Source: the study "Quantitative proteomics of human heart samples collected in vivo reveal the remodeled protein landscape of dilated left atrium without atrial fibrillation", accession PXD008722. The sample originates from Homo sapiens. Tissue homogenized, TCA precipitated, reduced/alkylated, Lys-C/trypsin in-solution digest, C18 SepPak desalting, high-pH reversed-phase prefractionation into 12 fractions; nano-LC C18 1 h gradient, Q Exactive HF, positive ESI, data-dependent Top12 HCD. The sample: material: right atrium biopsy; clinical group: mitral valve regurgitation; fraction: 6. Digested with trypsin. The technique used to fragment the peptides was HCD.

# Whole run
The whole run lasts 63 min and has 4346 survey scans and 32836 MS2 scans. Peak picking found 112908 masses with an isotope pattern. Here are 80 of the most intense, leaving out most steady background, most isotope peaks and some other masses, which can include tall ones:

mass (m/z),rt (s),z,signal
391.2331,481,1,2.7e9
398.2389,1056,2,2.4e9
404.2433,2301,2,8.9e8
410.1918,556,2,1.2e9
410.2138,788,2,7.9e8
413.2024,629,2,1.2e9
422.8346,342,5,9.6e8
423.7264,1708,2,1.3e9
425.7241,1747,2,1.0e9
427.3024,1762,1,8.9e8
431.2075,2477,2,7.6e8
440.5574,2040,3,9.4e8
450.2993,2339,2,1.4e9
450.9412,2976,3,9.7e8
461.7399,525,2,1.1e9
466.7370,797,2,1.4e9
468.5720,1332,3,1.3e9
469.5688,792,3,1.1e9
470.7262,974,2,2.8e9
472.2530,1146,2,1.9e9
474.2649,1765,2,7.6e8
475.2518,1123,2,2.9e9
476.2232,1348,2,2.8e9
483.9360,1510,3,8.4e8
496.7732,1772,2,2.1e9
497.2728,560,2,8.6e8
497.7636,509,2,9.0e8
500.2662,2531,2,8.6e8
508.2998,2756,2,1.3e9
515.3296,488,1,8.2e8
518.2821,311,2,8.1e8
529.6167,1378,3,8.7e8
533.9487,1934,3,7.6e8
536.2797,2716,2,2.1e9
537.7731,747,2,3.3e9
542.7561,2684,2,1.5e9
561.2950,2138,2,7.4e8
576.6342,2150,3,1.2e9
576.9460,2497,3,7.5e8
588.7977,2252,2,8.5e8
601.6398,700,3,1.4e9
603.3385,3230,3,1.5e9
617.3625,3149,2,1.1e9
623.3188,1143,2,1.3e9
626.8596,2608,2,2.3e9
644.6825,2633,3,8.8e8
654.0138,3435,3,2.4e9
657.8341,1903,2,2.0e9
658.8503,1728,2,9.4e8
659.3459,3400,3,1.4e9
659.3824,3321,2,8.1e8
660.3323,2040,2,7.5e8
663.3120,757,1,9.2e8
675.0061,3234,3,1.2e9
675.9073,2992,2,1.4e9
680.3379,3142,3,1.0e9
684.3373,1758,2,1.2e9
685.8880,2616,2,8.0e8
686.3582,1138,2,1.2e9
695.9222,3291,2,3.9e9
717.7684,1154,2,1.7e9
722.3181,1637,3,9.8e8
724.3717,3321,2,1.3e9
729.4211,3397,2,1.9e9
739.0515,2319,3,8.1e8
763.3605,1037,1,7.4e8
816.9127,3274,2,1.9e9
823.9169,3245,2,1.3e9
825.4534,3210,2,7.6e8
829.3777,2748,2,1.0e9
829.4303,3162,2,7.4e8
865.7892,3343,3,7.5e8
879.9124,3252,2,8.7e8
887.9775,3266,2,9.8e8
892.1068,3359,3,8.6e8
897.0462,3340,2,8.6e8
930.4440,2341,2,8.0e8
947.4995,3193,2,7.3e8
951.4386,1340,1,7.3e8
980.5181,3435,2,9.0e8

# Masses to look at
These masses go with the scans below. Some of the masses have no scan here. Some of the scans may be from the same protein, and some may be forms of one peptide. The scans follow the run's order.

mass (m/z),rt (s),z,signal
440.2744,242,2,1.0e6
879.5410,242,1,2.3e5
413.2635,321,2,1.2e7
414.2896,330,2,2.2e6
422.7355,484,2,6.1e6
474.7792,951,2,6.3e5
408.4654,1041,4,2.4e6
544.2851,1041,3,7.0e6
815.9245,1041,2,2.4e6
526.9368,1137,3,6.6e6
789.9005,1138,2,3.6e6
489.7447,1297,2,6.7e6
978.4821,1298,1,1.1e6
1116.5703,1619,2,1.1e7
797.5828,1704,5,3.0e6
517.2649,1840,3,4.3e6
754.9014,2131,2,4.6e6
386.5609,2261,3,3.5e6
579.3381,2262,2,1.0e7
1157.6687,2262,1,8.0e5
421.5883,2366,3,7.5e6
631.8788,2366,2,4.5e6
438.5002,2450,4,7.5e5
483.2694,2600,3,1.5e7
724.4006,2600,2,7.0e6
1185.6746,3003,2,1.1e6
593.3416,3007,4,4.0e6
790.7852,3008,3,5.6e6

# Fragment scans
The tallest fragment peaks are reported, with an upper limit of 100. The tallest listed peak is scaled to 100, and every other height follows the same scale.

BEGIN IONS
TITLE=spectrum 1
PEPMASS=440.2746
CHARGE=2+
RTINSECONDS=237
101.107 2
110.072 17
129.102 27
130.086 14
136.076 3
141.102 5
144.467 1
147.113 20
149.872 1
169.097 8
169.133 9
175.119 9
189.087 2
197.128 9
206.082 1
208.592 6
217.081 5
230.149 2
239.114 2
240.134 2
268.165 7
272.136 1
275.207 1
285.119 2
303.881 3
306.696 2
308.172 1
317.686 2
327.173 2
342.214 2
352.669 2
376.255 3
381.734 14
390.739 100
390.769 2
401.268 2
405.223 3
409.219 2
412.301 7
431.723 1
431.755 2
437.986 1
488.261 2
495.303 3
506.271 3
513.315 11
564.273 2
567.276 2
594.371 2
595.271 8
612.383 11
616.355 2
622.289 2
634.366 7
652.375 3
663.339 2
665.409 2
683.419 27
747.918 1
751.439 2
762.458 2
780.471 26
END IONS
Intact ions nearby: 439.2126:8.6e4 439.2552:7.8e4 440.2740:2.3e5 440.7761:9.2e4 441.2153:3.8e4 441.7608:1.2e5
Top hit: VPAVHTKK
Match confidence: high, 99%
Next best: none in contention
Fragment matches: 147.113 -> y1 | 275.207 -> y2 | 376.255 -> y3 | 513.315 -> y4 | 612.383 -> y5 | 306.696 -> y5^2 | 683.419 -> y6 | 342.214 -> y6^2 | 780.471 -> y7 | 390.739 -> y7^2 | 197.128 -> b2 | 268.165 -> b3 | 129.102 -> y1-H2O | 130.086 -> y1-NH3 | 495.303 -> y4-H2O | 594.371 -> y5-H2O | 665.409 -> y6-H2O | 762.458 -> y7-H2O | 381.734 -> y7-H2O^2 | 169.133 -> a2 | 141.102 -> internal PA-CO | 169.097 -> internal PA | 230.149 -> internal TK | 239.114 -> internal HT | 308.172 -> internal AVH | 405.223 -> internal PAVH | 409.219 -> internal AVHT | 506.271 -> internal PAVHT | 634.366 -> internal PAVHTK | 101.107 -> imm. K | 110.072 -> imm. H

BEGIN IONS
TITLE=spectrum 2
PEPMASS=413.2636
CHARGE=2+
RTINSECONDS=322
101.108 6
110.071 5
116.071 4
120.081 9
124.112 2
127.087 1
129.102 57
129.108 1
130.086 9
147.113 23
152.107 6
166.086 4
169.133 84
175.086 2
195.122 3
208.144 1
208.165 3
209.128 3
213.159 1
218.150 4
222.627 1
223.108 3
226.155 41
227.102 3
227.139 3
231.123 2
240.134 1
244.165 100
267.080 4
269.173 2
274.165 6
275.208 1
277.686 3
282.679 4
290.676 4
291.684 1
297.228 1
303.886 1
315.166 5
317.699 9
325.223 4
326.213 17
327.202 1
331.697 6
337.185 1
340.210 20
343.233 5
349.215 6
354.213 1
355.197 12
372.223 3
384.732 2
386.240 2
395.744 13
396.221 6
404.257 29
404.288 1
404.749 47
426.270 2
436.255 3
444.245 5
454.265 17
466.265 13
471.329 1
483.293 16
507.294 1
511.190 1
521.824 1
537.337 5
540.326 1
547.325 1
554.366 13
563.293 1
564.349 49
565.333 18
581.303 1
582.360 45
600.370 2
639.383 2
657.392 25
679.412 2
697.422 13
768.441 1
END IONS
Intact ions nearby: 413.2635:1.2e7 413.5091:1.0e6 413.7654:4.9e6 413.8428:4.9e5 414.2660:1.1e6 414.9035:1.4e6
Top hit: KPVPEKK
Match confidence: medium, 80%
Next best: something unlisted (very low, 20%)
Fragment matches: 147.113 -> y1 | 275.208 -> y2 | 600.370 -> y5 | 697.422 -> y6 | 349.215 -> y6^2 | 226.155 -> b2 | 325.223 -> b3 | 679.412 -> b6 | 340.210 -> b6^2 | 129.102 -> y1-H2O | 130.086 -> y1-NH3 | 386.240 -> y3-H2O | 483.293 -> y4-H2O | 582.360 -> y5-H2O | 291.684 -> y5-H2O^2 | 208.144 -> b2-H2O | 209.128 -> b2-NH3 | 331.697 -> b6-NH3^2 | 101.108 -> a1 | 297.228 -> a3 | 404.749 -> precursor-NH3^2 | 337.185 -> internal PEK-H2O | 355.197 -> internal PEK | 454.265 -> internal VPEK

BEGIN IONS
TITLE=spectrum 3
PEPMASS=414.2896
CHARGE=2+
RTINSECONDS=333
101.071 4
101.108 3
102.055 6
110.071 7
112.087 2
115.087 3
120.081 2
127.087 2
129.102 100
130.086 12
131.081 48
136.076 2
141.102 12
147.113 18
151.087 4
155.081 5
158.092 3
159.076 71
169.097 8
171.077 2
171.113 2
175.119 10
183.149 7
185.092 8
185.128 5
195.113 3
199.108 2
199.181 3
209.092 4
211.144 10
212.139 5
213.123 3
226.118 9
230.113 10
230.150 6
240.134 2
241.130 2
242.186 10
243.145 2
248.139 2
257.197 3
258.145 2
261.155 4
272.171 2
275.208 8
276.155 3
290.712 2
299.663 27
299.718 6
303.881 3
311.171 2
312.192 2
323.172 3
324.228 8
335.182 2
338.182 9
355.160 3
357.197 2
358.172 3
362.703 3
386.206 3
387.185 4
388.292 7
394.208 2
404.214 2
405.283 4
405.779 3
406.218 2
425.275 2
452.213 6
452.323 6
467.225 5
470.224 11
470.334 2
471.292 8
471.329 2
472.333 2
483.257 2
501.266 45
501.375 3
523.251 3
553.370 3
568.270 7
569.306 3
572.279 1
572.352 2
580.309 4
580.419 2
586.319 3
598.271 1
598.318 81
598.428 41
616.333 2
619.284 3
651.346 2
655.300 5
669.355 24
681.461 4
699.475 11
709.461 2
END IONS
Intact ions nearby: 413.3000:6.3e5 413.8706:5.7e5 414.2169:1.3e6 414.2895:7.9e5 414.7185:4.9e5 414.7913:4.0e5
Top hit: KTPILKK
Match confidence: high, 99%
Next best: none in contention
Fragment matches: 147.113 -> y1 | 275.208 -> y2 | 388.292 -> y3 | 501.375 -> y4 | 598.428 -> y5 | 299.718 -> y5^2 | 699.475 -> y6 | 230.150 -> b2 | 553.370 -> b5 | 681.461 -> b6 | 129.102 -> y1-H2O | 130.086 -> y1-NH3 | 257.197 -> y2-H2O | 212.139 -> b2-H2O | 213.123 -> b2-NH3 | 101.108 -> a1 | 405.283 -> precursor-H2O^2 | 405.779 -> precursor-NH3^2

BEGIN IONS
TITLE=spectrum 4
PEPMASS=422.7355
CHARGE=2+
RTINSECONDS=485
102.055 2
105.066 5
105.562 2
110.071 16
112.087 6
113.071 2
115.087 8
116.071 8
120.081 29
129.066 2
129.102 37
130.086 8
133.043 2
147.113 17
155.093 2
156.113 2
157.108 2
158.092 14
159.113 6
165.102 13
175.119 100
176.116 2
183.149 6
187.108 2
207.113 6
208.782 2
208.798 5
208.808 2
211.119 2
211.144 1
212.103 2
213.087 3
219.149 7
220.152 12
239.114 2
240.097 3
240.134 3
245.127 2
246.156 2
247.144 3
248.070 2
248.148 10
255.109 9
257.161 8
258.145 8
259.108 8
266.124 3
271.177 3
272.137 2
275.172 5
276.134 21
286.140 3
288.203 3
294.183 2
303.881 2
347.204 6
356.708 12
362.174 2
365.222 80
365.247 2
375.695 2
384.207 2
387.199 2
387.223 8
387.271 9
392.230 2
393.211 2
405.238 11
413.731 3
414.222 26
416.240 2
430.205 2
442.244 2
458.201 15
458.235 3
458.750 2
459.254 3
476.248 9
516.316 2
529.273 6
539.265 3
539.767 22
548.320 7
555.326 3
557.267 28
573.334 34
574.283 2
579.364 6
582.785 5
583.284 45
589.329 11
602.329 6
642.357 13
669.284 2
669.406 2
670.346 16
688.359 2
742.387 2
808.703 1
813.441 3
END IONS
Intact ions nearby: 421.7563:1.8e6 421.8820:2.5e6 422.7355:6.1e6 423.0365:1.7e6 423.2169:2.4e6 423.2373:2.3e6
Top hit: DRGEVIR
Match confidence: high, 99%
Next best: none in contention
Fragment matches: 175.119 -> y1 | 288.203 -> y2 | 387.271 -> y3 | 516.316 -> y4 | 573.334 -> y5 | 365.222 -> y6^2 | 272.137 -> b2 | 458.201 -> b4 | 557.267 -> b5 | 670.346 -> b6 | 157.108 -> y1-H2O | 158.092 -> y1-NH3 | 271.177 -> y2-NH3 | 555.326 -> y5-H2O | 356.708 -> y6-NH3^2 | 255.109 -> b2-NH3 | 539.265 -> b5-H2O | 430.205 -> a4 | 529.273 -> a5 | 642.357 -> a6 | 413.731 -> precursor-H2O^2 | 414.222 -> precursor-NH3^2 | 286.140 -> internal GEV | 442.244 -> internal RGEV | 102.055 -> imm. E | 112.087 -> imm. R-NH3

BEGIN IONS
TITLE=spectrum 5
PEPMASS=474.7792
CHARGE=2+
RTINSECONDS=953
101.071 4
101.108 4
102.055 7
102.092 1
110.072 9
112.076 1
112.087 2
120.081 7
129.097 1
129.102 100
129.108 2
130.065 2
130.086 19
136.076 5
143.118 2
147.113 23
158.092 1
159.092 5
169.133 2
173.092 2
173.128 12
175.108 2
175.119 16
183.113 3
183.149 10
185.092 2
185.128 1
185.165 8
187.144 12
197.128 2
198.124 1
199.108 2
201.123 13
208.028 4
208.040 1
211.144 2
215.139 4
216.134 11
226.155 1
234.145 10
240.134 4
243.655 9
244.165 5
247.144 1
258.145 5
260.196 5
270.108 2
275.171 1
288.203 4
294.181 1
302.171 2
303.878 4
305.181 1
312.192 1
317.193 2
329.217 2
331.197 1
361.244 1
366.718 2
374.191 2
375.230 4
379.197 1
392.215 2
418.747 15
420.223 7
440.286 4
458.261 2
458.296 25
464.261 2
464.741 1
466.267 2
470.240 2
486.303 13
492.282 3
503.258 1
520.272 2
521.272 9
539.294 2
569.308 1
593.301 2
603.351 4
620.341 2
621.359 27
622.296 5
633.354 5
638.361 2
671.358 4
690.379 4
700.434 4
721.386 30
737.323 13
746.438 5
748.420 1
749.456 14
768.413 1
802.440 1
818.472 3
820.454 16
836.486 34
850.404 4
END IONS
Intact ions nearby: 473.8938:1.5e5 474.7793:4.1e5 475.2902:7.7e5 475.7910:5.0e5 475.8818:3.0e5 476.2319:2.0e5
Top hit: KVTVTWSK
Match confidence: high, 99%
Next best: none in contention
Fragment matches: 147.113 -> y1 | 234.145 -> y2 | 420.223 -> y3 | 521.272 -> y4 | 620.341 -> y5 | 721.386 -> y6 | 820.454 -> y7 | 329.217 -> b3 | 802.440 -> b7 | 129.102 -> y1-H2O | 130.086 -> y1-NH3 | 216.134 -> y2-H2O | 503.258 -> y4-H2O | 211.144 -> b2-NH3 | 312.192 -> b3-NH3 | 101.108 -> a1 | 466.267 -> precursor-NH3^2 | 302.171 -> internal TVT | 159.092 -> imm. W

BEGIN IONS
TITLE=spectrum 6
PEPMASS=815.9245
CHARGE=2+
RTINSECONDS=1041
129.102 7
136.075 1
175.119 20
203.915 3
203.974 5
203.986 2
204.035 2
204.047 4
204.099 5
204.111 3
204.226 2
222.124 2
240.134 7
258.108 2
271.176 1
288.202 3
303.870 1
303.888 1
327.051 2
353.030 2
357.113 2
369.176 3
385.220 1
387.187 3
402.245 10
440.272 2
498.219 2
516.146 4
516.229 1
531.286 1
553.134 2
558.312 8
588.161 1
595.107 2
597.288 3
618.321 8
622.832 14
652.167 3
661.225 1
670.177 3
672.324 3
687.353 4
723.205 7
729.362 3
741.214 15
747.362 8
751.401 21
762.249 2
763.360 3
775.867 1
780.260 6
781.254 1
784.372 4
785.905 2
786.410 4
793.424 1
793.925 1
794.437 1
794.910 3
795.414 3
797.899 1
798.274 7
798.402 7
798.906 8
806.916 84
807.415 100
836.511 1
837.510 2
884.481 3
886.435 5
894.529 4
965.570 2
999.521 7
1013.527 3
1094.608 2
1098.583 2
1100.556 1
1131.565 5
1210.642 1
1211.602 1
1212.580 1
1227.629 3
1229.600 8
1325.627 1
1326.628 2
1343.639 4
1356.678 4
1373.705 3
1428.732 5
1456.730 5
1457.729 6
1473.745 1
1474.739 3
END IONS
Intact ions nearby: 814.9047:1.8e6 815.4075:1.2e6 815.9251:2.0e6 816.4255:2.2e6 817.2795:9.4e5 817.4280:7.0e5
Top hit: EKEEVIRESENIR
Match confidence: high, 99%
Next best: none in contention
Fragment matches: 175.119 -> y1 | 288.202 -> y2 | 402.245 -> y3 | 531.286 -> y4 | 618.321 -> y5 | 747.362 -> y6 | 558.312 -> y9^2 | 622.832 -> y10^2 | 1373.705 -> y11 | 687.353 -> y11^2 | 751.401 -> y12^2 | 387.187 -> b3 | 516.229 -> b4 | 884.481 -> b7 | 1013.527 -> b8 | 1100.556 -> b9 | 1229.600 -> b10 | 1343.639 -> b11 | 672.324 -> b11^2 | 1456.730 -> b12 | 271.176 -> y2-NH3 | 385.220 -> y3-NH3 | 886.435 -> y7-NH3 | 999.521 -> y8-NH3 | 1098.583 -> y9-NH3 | 1227.629 -> y10-NH3 | 1356.678 -> y11-NH3 | 240.134 -> b2-H2O | 369.176 -> b3-H2O | 498.219 -> b4-H2O | 597.288 -> b5-H2O | 1212.580 -> b10-NH3 | 1325.627 -> b11-H2O | 1428.732 -> a12 | 806.916 -> precursor-H2O^2 | 807.415 -> precursor-NH3^2 | 1457.729 -> b12+i

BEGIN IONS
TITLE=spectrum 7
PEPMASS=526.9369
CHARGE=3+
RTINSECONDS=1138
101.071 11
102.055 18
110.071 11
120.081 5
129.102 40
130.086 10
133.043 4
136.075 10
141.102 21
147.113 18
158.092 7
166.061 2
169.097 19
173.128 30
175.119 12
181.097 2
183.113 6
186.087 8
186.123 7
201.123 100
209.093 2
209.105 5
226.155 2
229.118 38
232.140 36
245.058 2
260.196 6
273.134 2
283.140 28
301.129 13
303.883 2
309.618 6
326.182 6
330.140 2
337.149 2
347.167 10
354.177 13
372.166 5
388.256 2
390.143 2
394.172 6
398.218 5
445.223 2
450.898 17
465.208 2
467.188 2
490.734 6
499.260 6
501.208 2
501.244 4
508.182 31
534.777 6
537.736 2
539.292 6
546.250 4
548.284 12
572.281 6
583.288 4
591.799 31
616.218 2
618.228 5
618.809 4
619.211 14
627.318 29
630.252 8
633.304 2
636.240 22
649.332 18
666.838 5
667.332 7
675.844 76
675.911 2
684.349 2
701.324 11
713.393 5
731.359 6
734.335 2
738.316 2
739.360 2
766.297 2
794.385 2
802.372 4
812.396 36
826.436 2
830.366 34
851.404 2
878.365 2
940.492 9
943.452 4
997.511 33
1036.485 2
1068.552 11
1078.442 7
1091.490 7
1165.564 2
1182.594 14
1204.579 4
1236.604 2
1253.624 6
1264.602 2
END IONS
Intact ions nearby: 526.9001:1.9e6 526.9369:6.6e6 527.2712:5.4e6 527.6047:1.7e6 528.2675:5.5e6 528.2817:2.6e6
Top hit: VEPANAGKYTC(cam)QIK
Match confidence: high, 99%
Next best: none in contention
Fragment matches: 147.113 -> y1 | 260.196 -> y2 | 388.256 -> y3 | 548.284 -> y4 | 649.332 -> y5 | 812.396 -> y6 | 940.492 -> y7 | 997.511 -> y8 | 499.260 -> y8^2 | 1068.552 -> y9 | 534.777 -> y9^2 | 1182.594 -> y10 | 591.799 -> y10^2 | 1253.624 -> y11 | 627.318 -> y11^2 | 675.844 -> y12^2 | 450.898 -> y12^3 | 229.118 -> b2 | 129.102 -> y1-H2O | 130.086 -> y1-NH3 | 794.385 -> y6-H2O | 1165.564 -> y10-NH3 | 583.288 -> y10-NH3^2 | 1236.604 -> y11-NH3 | 618.809 -> y11-NH3^2 | 666.838 -> y12-H2O^2 | 667.332 -> y12-NH3^2 | 731.359 -> y13-H2O^2 | 201.123 -> a2 | 141.102 -> internal PA-CO | 158.092 -> internal AN-CO | 169.097 -> internal PA | 186.087 -> internal AN | 186.123 -> internal GK | 283.140 -> internal PAN | 354.177 -> internal PANA | 390.143 -> internal TC(cam)Q | 539.292 -> internal PANAGK | 101.071 -> imm. Q | 102.055 -> imm. E | 133.043 -> imm. C(cam) | 136.075 -> imm. Y

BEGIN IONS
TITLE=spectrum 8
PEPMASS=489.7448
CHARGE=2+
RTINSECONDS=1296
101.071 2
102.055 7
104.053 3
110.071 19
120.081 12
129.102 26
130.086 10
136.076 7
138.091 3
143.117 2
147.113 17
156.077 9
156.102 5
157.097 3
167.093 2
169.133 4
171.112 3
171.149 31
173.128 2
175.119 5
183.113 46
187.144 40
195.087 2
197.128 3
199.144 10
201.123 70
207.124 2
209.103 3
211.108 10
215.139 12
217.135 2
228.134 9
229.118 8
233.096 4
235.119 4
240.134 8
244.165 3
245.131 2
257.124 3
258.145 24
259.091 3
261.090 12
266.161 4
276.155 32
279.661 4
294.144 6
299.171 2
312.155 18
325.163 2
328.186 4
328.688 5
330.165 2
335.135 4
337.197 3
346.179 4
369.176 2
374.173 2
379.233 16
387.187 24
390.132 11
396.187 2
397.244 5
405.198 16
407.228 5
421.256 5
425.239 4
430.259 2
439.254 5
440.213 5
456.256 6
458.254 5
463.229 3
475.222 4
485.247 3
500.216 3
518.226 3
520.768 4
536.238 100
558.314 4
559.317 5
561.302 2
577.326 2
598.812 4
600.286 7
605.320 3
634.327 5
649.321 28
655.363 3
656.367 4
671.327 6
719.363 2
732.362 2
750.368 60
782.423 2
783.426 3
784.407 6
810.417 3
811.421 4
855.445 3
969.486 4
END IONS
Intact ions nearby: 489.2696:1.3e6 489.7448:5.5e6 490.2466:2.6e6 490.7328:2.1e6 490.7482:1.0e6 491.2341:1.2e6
Top hit: EVTIMEEK
Match confidence: high, 99%
Next best: none in contention
Fragment matches: 147.113 -> y1 | 276.155 -> y2 | 405.198 -> y3 | 536.238 -> y4 | 649.321 -> y5 | 325.163 -> y5^2 | 750.368 -> y6 | 229.118 -> b2 | 330.165 -> b3 | 129.102 -> y1-H2O | 130.086 -> y1-NH3 | 258.145 -> y2-H2O | 387.187 -> y3-H2O | 518.226 -> y4-H2O | 732.362 -> y6-H2O | 211.108 -> b2-H2O | 312.155 -> b3-H2O | 425.239 -> b4-H2O | 102.055 -> a1 | 201.123 -> a2 | 187.144 -> internal TI-CO | 197.128 -> internal TI-H2O | 215.139 -> internal TI | 217.135 -> internal IM-CO | 233.096 -> internal ME-CO | 245.131 -> internal IM | 259.091 -> internal EE | 261.090 -> internal ME | 346.179 -> internal TIM | 374.173 -> internal IME | 390.132 -> internal MEE | 475.222 -> internal TIME | 104.053 -> imm. M

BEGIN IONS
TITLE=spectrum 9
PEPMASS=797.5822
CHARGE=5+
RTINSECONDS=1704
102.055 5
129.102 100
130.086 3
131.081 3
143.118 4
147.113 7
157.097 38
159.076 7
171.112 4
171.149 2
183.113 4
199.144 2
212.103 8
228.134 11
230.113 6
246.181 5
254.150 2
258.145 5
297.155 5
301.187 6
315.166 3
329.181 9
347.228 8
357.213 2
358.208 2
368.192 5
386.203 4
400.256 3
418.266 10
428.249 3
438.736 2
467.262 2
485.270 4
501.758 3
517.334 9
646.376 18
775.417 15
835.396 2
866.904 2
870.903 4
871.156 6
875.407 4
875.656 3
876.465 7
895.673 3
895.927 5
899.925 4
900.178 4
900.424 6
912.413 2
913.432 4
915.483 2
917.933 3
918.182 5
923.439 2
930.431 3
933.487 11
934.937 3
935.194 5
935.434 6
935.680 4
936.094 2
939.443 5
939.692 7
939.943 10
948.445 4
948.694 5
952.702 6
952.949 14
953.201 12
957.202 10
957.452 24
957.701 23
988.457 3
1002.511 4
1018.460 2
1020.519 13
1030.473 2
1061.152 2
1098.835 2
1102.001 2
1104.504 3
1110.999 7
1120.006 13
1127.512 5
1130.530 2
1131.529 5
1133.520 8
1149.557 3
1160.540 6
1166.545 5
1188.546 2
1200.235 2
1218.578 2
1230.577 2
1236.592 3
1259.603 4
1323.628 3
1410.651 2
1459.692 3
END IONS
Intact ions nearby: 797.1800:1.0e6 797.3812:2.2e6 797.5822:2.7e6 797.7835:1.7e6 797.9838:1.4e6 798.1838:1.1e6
Top hit: GVASAVVSDEKQDESLKPSEEKEESSSESGTEEVATVK isolated at M+2
Match confidence: high, 98%
Next best: none in contention
Fragment matches: 147.113 -> y1 | 246.181 -> y2 | 347.228 -> y3 | 418.266 -> y4 | 517.334 -> y5 | 646.376 -> y6 | 775.417 -> y7 | 876.465 -> y8 | 438.736 -> y8^2 | 933.487 -> y9 | 1020.519 -> y10 | 1149.557 -> y11 | 1236.592 -> y12 | 1323.628 -> y13 | 1410.651 -> y14 | 1120.006 -> y21^2 | 1104.504 -> y30^3 | 1133.520 -> y31^3 | 1166.545 -> y32^3 | 157.097 -> b2 | 228.134 -> b3 | 315.166 -> b4 | 386.203 -> b5 | 485.270 -> b6 | 130.086 -> y1-NH3 | 400.256 -> y4-H2O | 915.483 -> y9-H2O | 1002.511 -> y10-H2O | 501.758 -> y10-H2O^2 | 1218.578 -> y12-H2O | 1110.999 -> y21-H2O^2 | 297.155 -> b4-H2O | 368.192 -> b5-H2O | 467.262 -> b6-H2O | 129.102 -> a2 | 358.208 -> a5 | 131.081 -> internal AS-CO | 143.118 -> internal VA-CO | 159.076 -> internal AS | 171.112 -> internal VA | 171.149 -> internal VV-CO | 199.144 -> internal VV | 212.103 -> internal ASA-H2O | 230.113 -> internal ASA | 258.145 -> internal EK | 329.181 -> internal VASA | 357.213 -> internal SAVV | 102.055 -> imm. E

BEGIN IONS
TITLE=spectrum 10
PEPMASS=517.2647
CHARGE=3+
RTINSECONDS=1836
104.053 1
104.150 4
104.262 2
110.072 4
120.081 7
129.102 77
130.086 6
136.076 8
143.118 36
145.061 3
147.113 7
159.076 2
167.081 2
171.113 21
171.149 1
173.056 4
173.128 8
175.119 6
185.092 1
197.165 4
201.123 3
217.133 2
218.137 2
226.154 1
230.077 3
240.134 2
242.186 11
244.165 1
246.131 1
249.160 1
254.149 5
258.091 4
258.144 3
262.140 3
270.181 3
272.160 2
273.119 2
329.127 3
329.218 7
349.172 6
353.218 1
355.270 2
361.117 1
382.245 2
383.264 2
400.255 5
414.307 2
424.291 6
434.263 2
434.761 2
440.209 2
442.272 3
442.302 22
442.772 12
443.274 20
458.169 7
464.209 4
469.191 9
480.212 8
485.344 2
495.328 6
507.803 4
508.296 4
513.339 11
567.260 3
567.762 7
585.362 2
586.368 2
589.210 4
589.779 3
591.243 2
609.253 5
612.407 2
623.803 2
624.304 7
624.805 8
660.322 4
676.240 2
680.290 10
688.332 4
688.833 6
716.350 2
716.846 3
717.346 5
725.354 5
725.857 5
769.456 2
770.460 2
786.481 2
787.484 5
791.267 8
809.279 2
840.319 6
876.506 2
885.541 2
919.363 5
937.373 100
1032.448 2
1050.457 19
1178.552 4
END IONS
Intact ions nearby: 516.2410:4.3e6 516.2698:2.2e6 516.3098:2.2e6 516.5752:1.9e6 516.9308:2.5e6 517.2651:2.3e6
Top hit: VASLKIPC(cam)AEMSDK isolated at M+1
Match confidence: high, 99%
Next best: none in contention
Fragment matches: 147.113 -> y1 | 262.140 -> y2 | 349.172 -> y3 | 480.212 -> y4 | 609.253 -> y5 | 680.290 -> y6 | 840.319 -> y7 | 937.373 -> y8 | 469.191 -> y8^2 | 1050.457 -> y9 | 1178.552 -> y10 | 589.779 -> y10^2 | 725.354 -> y13^2 | 171.113 -> b2 | 258.144 -> b3 | 612.407 -> b6 | 129.102 -> y1-H2O | 130.086 -> y1-NH3 | 591.243 -> y5-H2O | 919.363 -> y8-H2O | 1032.448 -> y9-H2O | 716.350 -> y13-H2O^2 | 716.846 -> y13-NH3^2 | 240.134 -> b3-H2O | 353.218 -> b4-H2O | 143.118 -> a2 | 159.076 -> internal AS | 173.128 -> internal SL-CO | 201.123 -> internal SL | 242.186 -> internal LK | 254.149 -> internal ASL-H2O | 258.091 -> internal PC(cam) | 272.160 -> internal ASL | 329.127 -> internal PC(cam)A | 329.218 -> internal SLK | 355.270 -> internal LKI | 361.117 -> internal C(cam)AE | 400.255 -> internal ASLK | 442.302 -> internal SLKI | 458.169 -> internal PC(cam)AE | 589.210 -> internal PC(cam)AEM | 676.240 -> internal PC(cam)AEMS | 104.053 -> imm. M | 717.346 -> y13-NH3^2+i | 725.857 -> y13^2+i

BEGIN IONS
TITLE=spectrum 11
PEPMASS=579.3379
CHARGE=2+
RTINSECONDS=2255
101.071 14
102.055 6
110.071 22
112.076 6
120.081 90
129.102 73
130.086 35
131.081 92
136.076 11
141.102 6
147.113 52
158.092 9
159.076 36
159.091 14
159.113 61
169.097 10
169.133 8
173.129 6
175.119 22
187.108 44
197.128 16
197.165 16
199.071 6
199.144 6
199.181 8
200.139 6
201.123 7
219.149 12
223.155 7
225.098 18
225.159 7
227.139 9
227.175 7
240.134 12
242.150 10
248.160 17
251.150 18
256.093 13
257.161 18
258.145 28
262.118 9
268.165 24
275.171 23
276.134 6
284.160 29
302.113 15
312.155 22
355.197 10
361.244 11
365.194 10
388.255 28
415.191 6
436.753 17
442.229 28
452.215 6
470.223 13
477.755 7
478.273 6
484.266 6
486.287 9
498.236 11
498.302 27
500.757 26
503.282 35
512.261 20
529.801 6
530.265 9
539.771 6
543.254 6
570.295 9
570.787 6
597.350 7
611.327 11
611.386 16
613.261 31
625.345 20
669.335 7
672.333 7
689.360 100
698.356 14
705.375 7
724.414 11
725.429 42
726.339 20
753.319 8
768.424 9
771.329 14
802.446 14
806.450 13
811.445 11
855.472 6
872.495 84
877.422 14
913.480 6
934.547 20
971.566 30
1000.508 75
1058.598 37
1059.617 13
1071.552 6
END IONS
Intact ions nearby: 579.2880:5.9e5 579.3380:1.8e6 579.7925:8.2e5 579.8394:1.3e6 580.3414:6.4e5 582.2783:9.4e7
Top hit: VSVFNLHITK
Match confidence: high, 99%
Next best: none in contention
Fragment matches: 147.113 -> y1 | 248.160 -> y2 | 361.244 -> y3 | 498.302 -> y4 | 611.386 -> y5 | 725.429 -> y6 | 872.495 -> y7 | 436.753 -> y7^2 | 971.566 -> y8 | 486.287 -> y8^2 | 1058.598 -> y9 | 529.801 -> y9^2 | 187.108 -> b2 | 129.102 -> y1-H2O | 130.086 -> y1-NH3 | 855.472 -> y7-NH3 | 169.097 -> b2-H2O | 268.165 -> b3-H2O | 530.265 -> b5-NH3 | 159.113 -> a2 | 365.194 -> internal NLH | 478.273 -> internal NLHI | 512.261 -> internal FNLH | 110.071 -> imm. H | 120.081 -> imm. F

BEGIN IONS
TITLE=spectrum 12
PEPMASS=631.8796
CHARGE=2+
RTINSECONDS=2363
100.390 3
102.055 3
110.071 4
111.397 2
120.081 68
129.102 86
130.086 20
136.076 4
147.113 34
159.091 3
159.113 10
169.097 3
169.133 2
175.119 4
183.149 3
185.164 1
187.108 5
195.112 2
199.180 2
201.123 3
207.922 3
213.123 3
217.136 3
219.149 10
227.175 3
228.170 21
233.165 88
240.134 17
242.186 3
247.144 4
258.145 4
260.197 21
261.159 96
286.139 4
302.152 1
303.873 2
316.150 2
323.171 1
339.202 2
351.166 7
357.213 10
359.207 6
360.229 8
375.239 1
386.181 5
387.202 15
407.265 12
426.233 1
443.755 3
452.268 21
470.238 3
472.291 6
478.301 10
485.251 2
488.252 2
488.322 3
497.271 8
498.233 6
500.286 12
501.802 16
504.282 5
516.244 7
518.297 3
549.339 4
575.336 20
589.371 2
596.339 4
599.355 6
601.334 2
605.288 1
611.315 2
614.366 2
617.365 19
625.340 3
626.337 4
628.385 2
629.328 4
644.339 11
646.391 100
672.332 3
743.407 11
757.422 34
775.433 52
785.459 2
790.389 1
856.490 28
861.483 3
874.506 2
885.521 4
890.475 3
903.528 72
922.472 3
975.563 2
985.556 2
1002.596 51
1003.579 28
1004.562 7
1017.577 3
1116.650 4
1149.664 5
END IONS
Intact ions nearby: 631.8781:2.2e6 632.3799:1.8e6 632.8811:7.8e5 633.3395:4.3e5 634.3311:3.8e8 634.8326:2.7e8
Top hit: LFVKEPAAFLK
Match confidence: high, 99%
Next best: none in contention
Fragment matches: 147.113 -> y1 | 260.197 -> y2 | 407.265 -> y3 | 478.301 -> y4 | 549.339 -> y5 | 646.391 -> y6 | 775.433 -> y7 | 903.528 -> y8 | 452.268 -> y8^2 | 1002.596 -> y9 | 501.802 -> y9^2 | 1149.664 -> y10 | 575.336 -> y10^2 | 261.159 -> b2 | 360.229 -> b3 | 488.322 -> b4 | 617.365 -> b5 | 785.459 -> b7 | 856.490 -> b8 | 1116.650 -> b10 | 129.102 -> y1-H2O | 130.086 -> y1-NH3 | 242.186 -> y2-H2O | 757.422 -> y7-H2O | 885.521 -> y8-H2O | 443.755 -> y8-NH3^2 | 599.355 -> b5-H2O | 985.556 -> b9-H2O | 233.165 -> a2 | 589.371 -> a5 | 169.097 -> internal PA | 219.149 -> internal FV-CO | 228.170 -> internal VK | 240.134 -> internal PAA | 247.144 -> internal FV | 258.145 -> internal KE | 339.202 -> internal VKE-H2O | 357.213 -> internal VKE | 375.239 -> internal FVK | 387.202 -> internal PAAF | 426.233 -> internal KEPA | 500.286 -> internal PAAFL | 504.282 -> internal FVKE | 102.055 -> imm. E | 120.081 -> imm. F

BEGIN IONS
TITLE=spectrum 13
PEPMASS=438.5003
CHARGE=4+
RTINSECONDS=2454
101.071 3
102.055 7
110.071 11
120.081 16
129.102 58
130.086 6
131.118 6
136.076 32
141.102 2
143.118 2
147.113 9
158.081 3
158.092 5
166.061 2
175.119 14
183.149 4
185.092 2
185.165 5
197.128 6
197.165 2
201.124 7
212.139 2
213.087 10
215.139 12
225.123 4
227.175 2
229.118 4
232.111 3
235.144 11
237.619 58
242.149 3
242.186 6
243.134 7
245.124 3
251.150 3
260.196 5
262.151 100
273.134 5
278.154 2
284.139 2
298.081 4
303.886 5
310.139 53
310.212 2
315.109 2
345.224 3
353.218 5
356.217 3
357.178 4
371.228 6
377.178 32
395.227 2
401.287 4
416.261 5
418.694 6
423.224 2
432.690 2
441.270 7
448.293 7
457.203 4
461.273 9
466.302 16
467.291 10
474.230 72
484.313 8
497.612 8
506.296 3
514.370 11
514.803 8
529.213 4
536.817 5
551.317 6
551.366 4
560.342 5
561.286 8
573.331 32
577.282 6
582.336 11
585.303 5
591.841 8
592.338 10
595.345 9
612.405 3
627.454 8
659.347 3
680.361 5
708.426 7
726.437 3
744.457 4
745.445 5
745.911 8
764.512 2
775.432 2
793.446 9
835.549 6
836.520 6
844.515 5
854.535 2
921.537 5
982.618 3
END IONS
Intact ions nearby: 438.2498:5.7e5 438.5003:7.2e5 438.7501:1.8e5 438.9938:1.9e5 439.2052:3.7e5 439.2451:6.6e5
Top hit: EIKLELKPPDIPDSR isolated at M+1
Match confidence: high, 99%
Next best: none in contention
Fragment matches: 175.119 -> y1 | 262.151 -> y2 | 377.178 -> y3 | 474.230 -> y4 | 237.619 -> y4^2 | 243.134 -> b2 | 371.228 -> b3 | 484.313 -> b4 | 726.437 -> b6 | 854.535 -> b7 | 582.336 -> b10^2 | 158.092 -> y1-NH3 | 245.124 -> y2-NH3 | 457.203 -> y4-NH3 | 745.911 -> y13-NH3^2 | 225.123 -> b2-H2O | 353.218 -> b3-H2O | 466.302 -> b4-H2O | 467.291 -> b4-NH3 | 595.345 -> b5-H2O | 708.426 -> b6-H2O | 836.520 -> b7-H2O | 573.331 -> b10-H2O^2 | 102.055 -> a1 | 215.139 -> a2 | 185.092 -> internal PD-CO | 201.124 -> internal DI-CO | 213.087 -> internal PD | 229.118 -> internal DI | 242.186 -> internal IK | 310.139 -> internal PPD | 356.217 -> internal LEL | 423.224 -> internal PPDI

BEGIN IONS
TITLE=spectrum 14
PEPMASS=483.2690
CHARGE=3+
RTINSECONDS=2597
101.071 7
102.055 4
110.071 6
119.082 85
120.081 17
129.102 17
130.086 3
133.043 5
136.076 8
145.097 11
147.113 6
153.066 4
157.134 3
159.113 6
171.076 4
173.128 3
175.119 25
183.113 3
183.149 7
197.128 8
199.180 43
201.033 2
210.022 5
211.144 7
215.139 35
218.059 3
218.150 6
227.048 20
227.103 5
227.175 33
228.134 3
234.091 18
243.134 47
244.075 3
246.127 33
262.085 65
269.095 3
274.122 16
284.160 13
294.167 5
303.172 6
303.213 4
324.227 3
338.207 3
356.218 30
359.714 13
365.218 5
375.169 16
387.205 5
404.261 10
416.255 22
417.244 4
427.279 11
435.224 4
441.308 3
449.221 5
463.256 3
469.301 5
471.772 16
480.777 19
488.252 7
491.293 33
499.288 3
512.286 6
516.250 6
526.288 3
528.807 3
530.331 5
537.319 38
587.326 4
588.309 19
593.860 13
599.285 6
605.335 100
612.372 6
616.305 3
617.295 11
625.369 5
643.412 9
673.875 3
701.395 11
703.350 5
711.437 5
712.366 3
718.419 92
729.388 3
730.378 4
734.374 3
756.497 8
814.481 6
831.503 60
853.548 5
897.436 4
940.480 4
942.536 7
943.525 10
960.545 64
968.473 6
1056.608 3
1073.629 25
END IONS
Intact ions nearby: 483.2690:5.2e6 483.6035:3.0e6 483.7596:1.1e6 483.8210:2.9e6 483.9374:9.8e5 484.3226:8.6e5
Top hit: TC(cam)ILEILNSTKR
Match confidence: high, 99%
Next best: none in contention
Fragment matches: 175.119 -> y1 | 303.213 -> y2 | 404.261 -> y3 | 491.293 -> y4 | 605.335 -> y5 | 303.172 -> y5^2 | 718.419 -> y6 | 359.714 -> y6^2 | 831.503 -> y7 | 416.255 -> y7^2 | 960.545 -> y8 | 480.777 -> y8^2 | 1073.629 -> y9 | 537.319 -> y9^2 | 593.860 -> y10^2 | 673.875 -> y11^2 | 262.085 -> b2 | 375.169 -> b3 | 488.252 -> b4 | 617.295 -> b5 | 730.378 -> b6 | 587.326 -> y5-H2O | 588.309 -> y5-NH3 | 294.167 -> y5-H2O^2 | 701.395 -> y6-NH3 | 814.481 -> y7-NH3 | 942.536 -> y8-H2O | 943.525 -> y8-NH3 | 471.772 -> y8-H2O^2 | 1056.608 -> y9-NH3 | 528.807 -> y9-NH3^2 | 244.075 -> b2-H2O | 599.285 -> b5-H2O | 712.366 -> b6-H2O | 940.480 -> b8-NH3 | 234.091 -> a2 | 199.180 -> internal IL-CO | 215.139 -> internal LE-CO | 227.175 -> internal IL | 228.134 -> internal LN | 243.134 -> internal LE | 246.127 -> internal C(cam)I-CO | 274.122 -> internal C(cam)I | 338.207 -> internal ILE-H2O | 356.218 -> internal ILE | 387.205 -> internal C(cam)IL | 469.301 -> internal ILEI | 516.250 -> internal C(cam)ILE | 102.055 -> imm. E | 133.043 -> imm. C(cam)

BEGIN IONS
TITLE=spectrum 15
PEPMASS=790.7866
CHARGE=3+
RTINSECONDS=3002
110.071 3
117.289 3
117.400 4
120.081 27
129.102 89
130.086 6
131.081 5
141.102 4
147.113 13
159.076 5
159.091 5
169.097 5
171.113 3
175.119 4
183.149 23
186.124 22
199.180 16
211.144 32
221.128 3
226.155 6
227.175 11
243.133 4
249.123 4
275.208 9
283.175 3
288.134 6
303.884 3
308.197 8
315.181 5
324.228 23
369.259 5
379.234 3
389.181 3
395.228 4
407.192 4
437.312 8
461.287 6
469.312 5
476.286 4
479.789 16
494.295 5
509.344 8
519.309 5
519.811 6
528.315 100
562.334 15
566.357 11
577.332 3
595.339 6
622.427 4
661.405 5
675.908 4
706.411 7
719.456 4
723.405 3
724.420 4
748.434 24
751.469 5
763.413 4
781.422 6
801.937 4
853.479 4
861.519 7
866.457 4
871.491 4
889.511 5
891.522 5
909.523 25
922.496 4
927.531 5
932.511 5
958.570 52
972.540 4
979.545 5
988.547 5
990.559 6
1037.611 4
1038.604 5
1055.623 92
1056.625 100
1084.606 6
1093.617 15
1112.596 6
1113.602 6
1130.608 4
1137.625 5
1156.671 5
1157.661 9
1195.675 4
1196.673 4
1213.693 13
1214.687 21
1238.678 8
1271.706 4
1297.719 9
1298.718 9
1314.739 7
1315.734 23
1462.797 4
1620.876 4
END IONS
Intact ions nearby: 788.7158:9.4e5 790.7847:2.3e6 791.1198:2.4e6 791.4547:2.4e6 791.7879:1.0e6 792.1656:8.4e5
Top hit: GKPLILEGTFTGTPPISVTWKK
Match confidence: high, 99%
Next best: none in contention
Fragment matches: 147.113 -> y1 | 275.208 -> y2 | 461.287 -> y3 | 562.334 -> y4 | 661.405 -> y5 | 748.434 -> y6 | 861.519 -> y7 | 958.570 -> y8 | 479.789 -> y8^2 | 1055.623 -> y9 | 528.315 -> y9^2 | 1156.671 -> y10 | 1213.693 -> y11 | 1314.739 -> y12 | 186.124 -> b2 | 283.175 -> b3 | 509.344 -> b5 | 622.427 -> b6 | 751.469 -> b7 | 1157.661 -> b11 | 1214.687 -> b12 | 1315.734 -> b13 | 129.102 -> y1-H2O | 130.086 -> y1-NH3 | 1037.611 -> y9-H2O | 519.309 -> y9-H2O^2 | 1195.675 -> y11-H2O | 801.937 -> y15-NH3^2 | 866.457 -> y16-NH3^2 | 922.496 -> y17-H2O^2 | 1084.606 -> y20-NH3^2 | 169.097 -> b2-NH3 | 379.234 -> b4-NH3 | 891.522 -> b9-H2O | 1038.604 -> b10-H2O | 1196.673 -> b12-H2O | 1297.719 -> b13-H2O | 131.081 -> internal GT-CO | 159.076 -> internal GT | 183.149 -> internal PL-CO | 199.180 -> internal LI-CO | 211.144 -> internal PL | 221.128 -> internal TF-CO | 226.155 -> internal KP | 227.175 -> internal LI | 243.133 -> internal LE | 249.123 -> internal TF | 288.134 -> internal TW | 308.197 -> internal PPI | 315.181 -> internal WK | 324.228 -> internal PLI | 395.228 -> internal PPIS | 407.192 -> internal GTFT | 437.312 -> internal PLIL | 494.295 -> internal PPISV | 566.357 -> internal PLILE | 120.081 -> imm. F | 159.091 -> imm. W | 519.811 -> y9-H2O^2+i | 1056.625 -> y9+i | 1298.718 -> b13-H2O+i

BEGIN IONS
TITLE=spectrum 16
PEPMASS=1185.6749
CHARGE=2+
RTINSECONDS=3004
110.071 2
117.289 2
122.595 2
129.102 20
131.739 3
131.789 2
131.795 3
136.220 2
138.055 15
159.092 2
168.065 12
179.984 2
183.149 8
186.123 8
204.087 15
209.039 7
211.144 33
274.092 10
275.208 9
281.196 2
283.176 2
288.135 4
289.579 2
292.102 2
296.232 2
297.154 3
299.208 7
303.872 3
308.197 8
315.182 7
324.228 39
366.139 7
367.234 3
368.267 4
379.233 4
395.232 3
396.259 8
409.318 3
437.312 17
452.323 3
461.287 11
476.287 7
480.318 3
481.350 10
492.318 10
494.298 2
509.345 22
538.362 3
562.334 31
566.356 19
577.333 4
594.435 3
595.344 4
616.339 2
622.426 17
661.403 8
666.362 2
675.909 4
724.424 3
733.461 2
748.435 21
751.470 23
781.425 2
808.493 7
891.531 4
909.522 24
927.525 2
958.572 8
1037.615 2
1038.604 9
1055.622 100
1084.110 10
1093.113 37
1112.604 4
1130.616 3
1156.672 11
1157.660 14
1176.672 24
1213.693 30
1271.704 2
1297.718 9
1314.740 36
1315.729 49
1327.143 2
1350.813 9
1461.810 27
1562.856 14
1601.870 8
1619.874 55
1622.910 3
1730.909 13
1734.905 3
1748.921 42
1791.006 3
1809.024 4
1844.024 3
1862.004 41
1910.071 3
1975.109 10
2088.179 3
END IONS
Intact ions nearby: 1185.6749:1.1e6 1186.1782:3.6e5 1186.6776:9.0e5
Same neutral mass as scan 15, in a different charge state and at about the same time. Shared peaks include that scan's y4, y5, y6, y8, y9, y10, y11 and y12.
Top hit: GKPLILEGTFTGTPPISVTWKK
Match confidence: high, 99%
Next best: none in contention
Fragment matches: 275.208 -> y2 | 461.287 -> y3 | 562.334 -> y4 | 661.403 -> y5 | 748.435 -> y6 | 958.572 -> y8 | 1055.622 -> y9 | 1156.672 -> y10 | 1213.693 -> y11 | 1314.740 -> y12 | 1461.810 -> y13 | 1562.856 -> y14 | 1619.874 -> y15 | 1748.921 -> y16 | 1862.004 -> y17 | 2088.179 -> y19 | 1093.113 -> y20^2 | 186.123 -> b2 | 283.176 -> b3 | 396.259 -> b4 | 509.345 -> b5 | 622.426 -> b6 | 751.470 -> b7 | 808.493 -> b8 | 1157.660 -> b11 | 1315.729 -> b13 | 1622.910 -> b16 | 1809.024 -> b18 | 1910.071 -> b19 | 129.102 -> y1-H2O | 1037.615 -> y9-H2O | 1601.870 -> y15-H2O | 1730.909 -> y16-H2O | 1084.110 -> y20-H2O^2 | 379.233 -> b4-NH3 | 492.318 -> b5-NH3 | 733.461 -> b7-H2O | 891.531 -> b9-H2O | 1038.604 -> b10-H2O | 1297.718 -> b13-H2O | 1791.006 -> b18-H2O | 368.267 -> a4 | 481.350 -> a5 | 594.435 -> a6 | 1176.672 -> precursor-H2O^2 | 183.149 -> internal PL-CO | 211.144 -> internal PL | 288.135 -> internal TW | 308.197 -> internal PPI | 315.182 -> internal WK | 324.228 -> internal PLI | 437.312 -> internal PLIL | 452.323 -> internal KPLI | 494.298 -> internal PPISV | 566.356 -> internal PLILE | 595.344 -> internal PPISVT | 159.092 -> imm. W

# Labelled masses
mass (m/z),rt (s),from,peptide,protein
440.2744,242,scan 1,VPAVHTKK,TTN
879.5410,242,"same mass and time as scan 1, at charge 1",VPAVHTKK,TTN
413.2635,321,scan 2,KPVPEKK (uncertain),"TTN, if the peptide is right"
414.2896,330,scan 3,KTPILKK,TTN
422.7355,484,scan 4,DRGEVIR,TTN
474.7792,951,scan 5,KVTVTWSK,TTN
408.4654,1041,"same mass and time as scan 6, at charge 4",EKEEVIRESENIR,TTN
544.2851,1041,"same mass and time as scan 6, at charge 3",EKEEVIRESENIR,TTN
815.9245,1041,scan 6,EKEEVIRESENIR,TTN
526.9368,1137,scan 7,VEPANAGKYTC(cam)QIK,TTN
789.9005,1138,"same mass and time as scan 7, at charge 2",VEPANAGKYTC(cam)QIK,TTN
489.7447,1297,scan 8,EVTIMEEK,TTN
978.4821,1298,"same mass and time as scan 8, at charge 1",EVTIMEEK,TTN
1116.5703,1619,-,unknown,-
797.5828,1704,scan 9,GVASAVVSDEKQDESLKPSEEKEESSSESGTEEVATVK isolated at M+2,TTN
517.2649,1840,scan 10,VASLKIPC(cam)AEMSDK isolated at M+1,TTN
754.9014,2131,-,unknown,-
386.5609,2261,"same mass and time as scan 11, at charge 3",VSVFNLHITK,TTN
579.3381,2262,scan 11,VSVFNLHITK,TTN
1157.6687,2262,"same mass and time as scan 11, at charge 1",VSVFNLHITK,TTN
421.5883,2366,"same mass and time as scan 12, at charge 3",LFVKEPAAFLK,TTN
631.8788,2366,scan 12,LFVKEPAAFLK,TTN
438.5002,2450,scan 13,EIKLELKPPDIPDSR isolated at M+1,TTN
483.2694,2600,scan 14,TC(cam)ILEILNSTKR,TTN
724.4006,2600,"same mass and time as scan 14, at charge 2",TC(cam)ILEILNSTKR,TTN
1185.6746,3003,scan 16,GKPLILEGTFTGTPPISVTWKK,TTN
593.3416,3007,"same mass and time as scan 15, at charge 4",GKPLILEGTFTGTPPISVTWKK,TTN
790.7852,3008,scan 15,GKPLILEGTFTGTPPISVTWKK,TTN

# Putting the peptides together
- Scans 1, 3, 4, 5, 6, 7, 8, 9, 10, 11, 12, 13, 14, 15 and 16: 14 peptides of Titin (TTN, Q8WZ42). These scans cover residues 4238-4275, 4599-4606, 5934-5943, 6573-6585, 6907-6917, 6967-6978, 7514-7520, 7626-7639, 8482-8495, 8809-8830, 9490-9496, 9854-9868, 10159-10166 and 10646-10653 of its 34350 residues. Scan 2 may belong here too.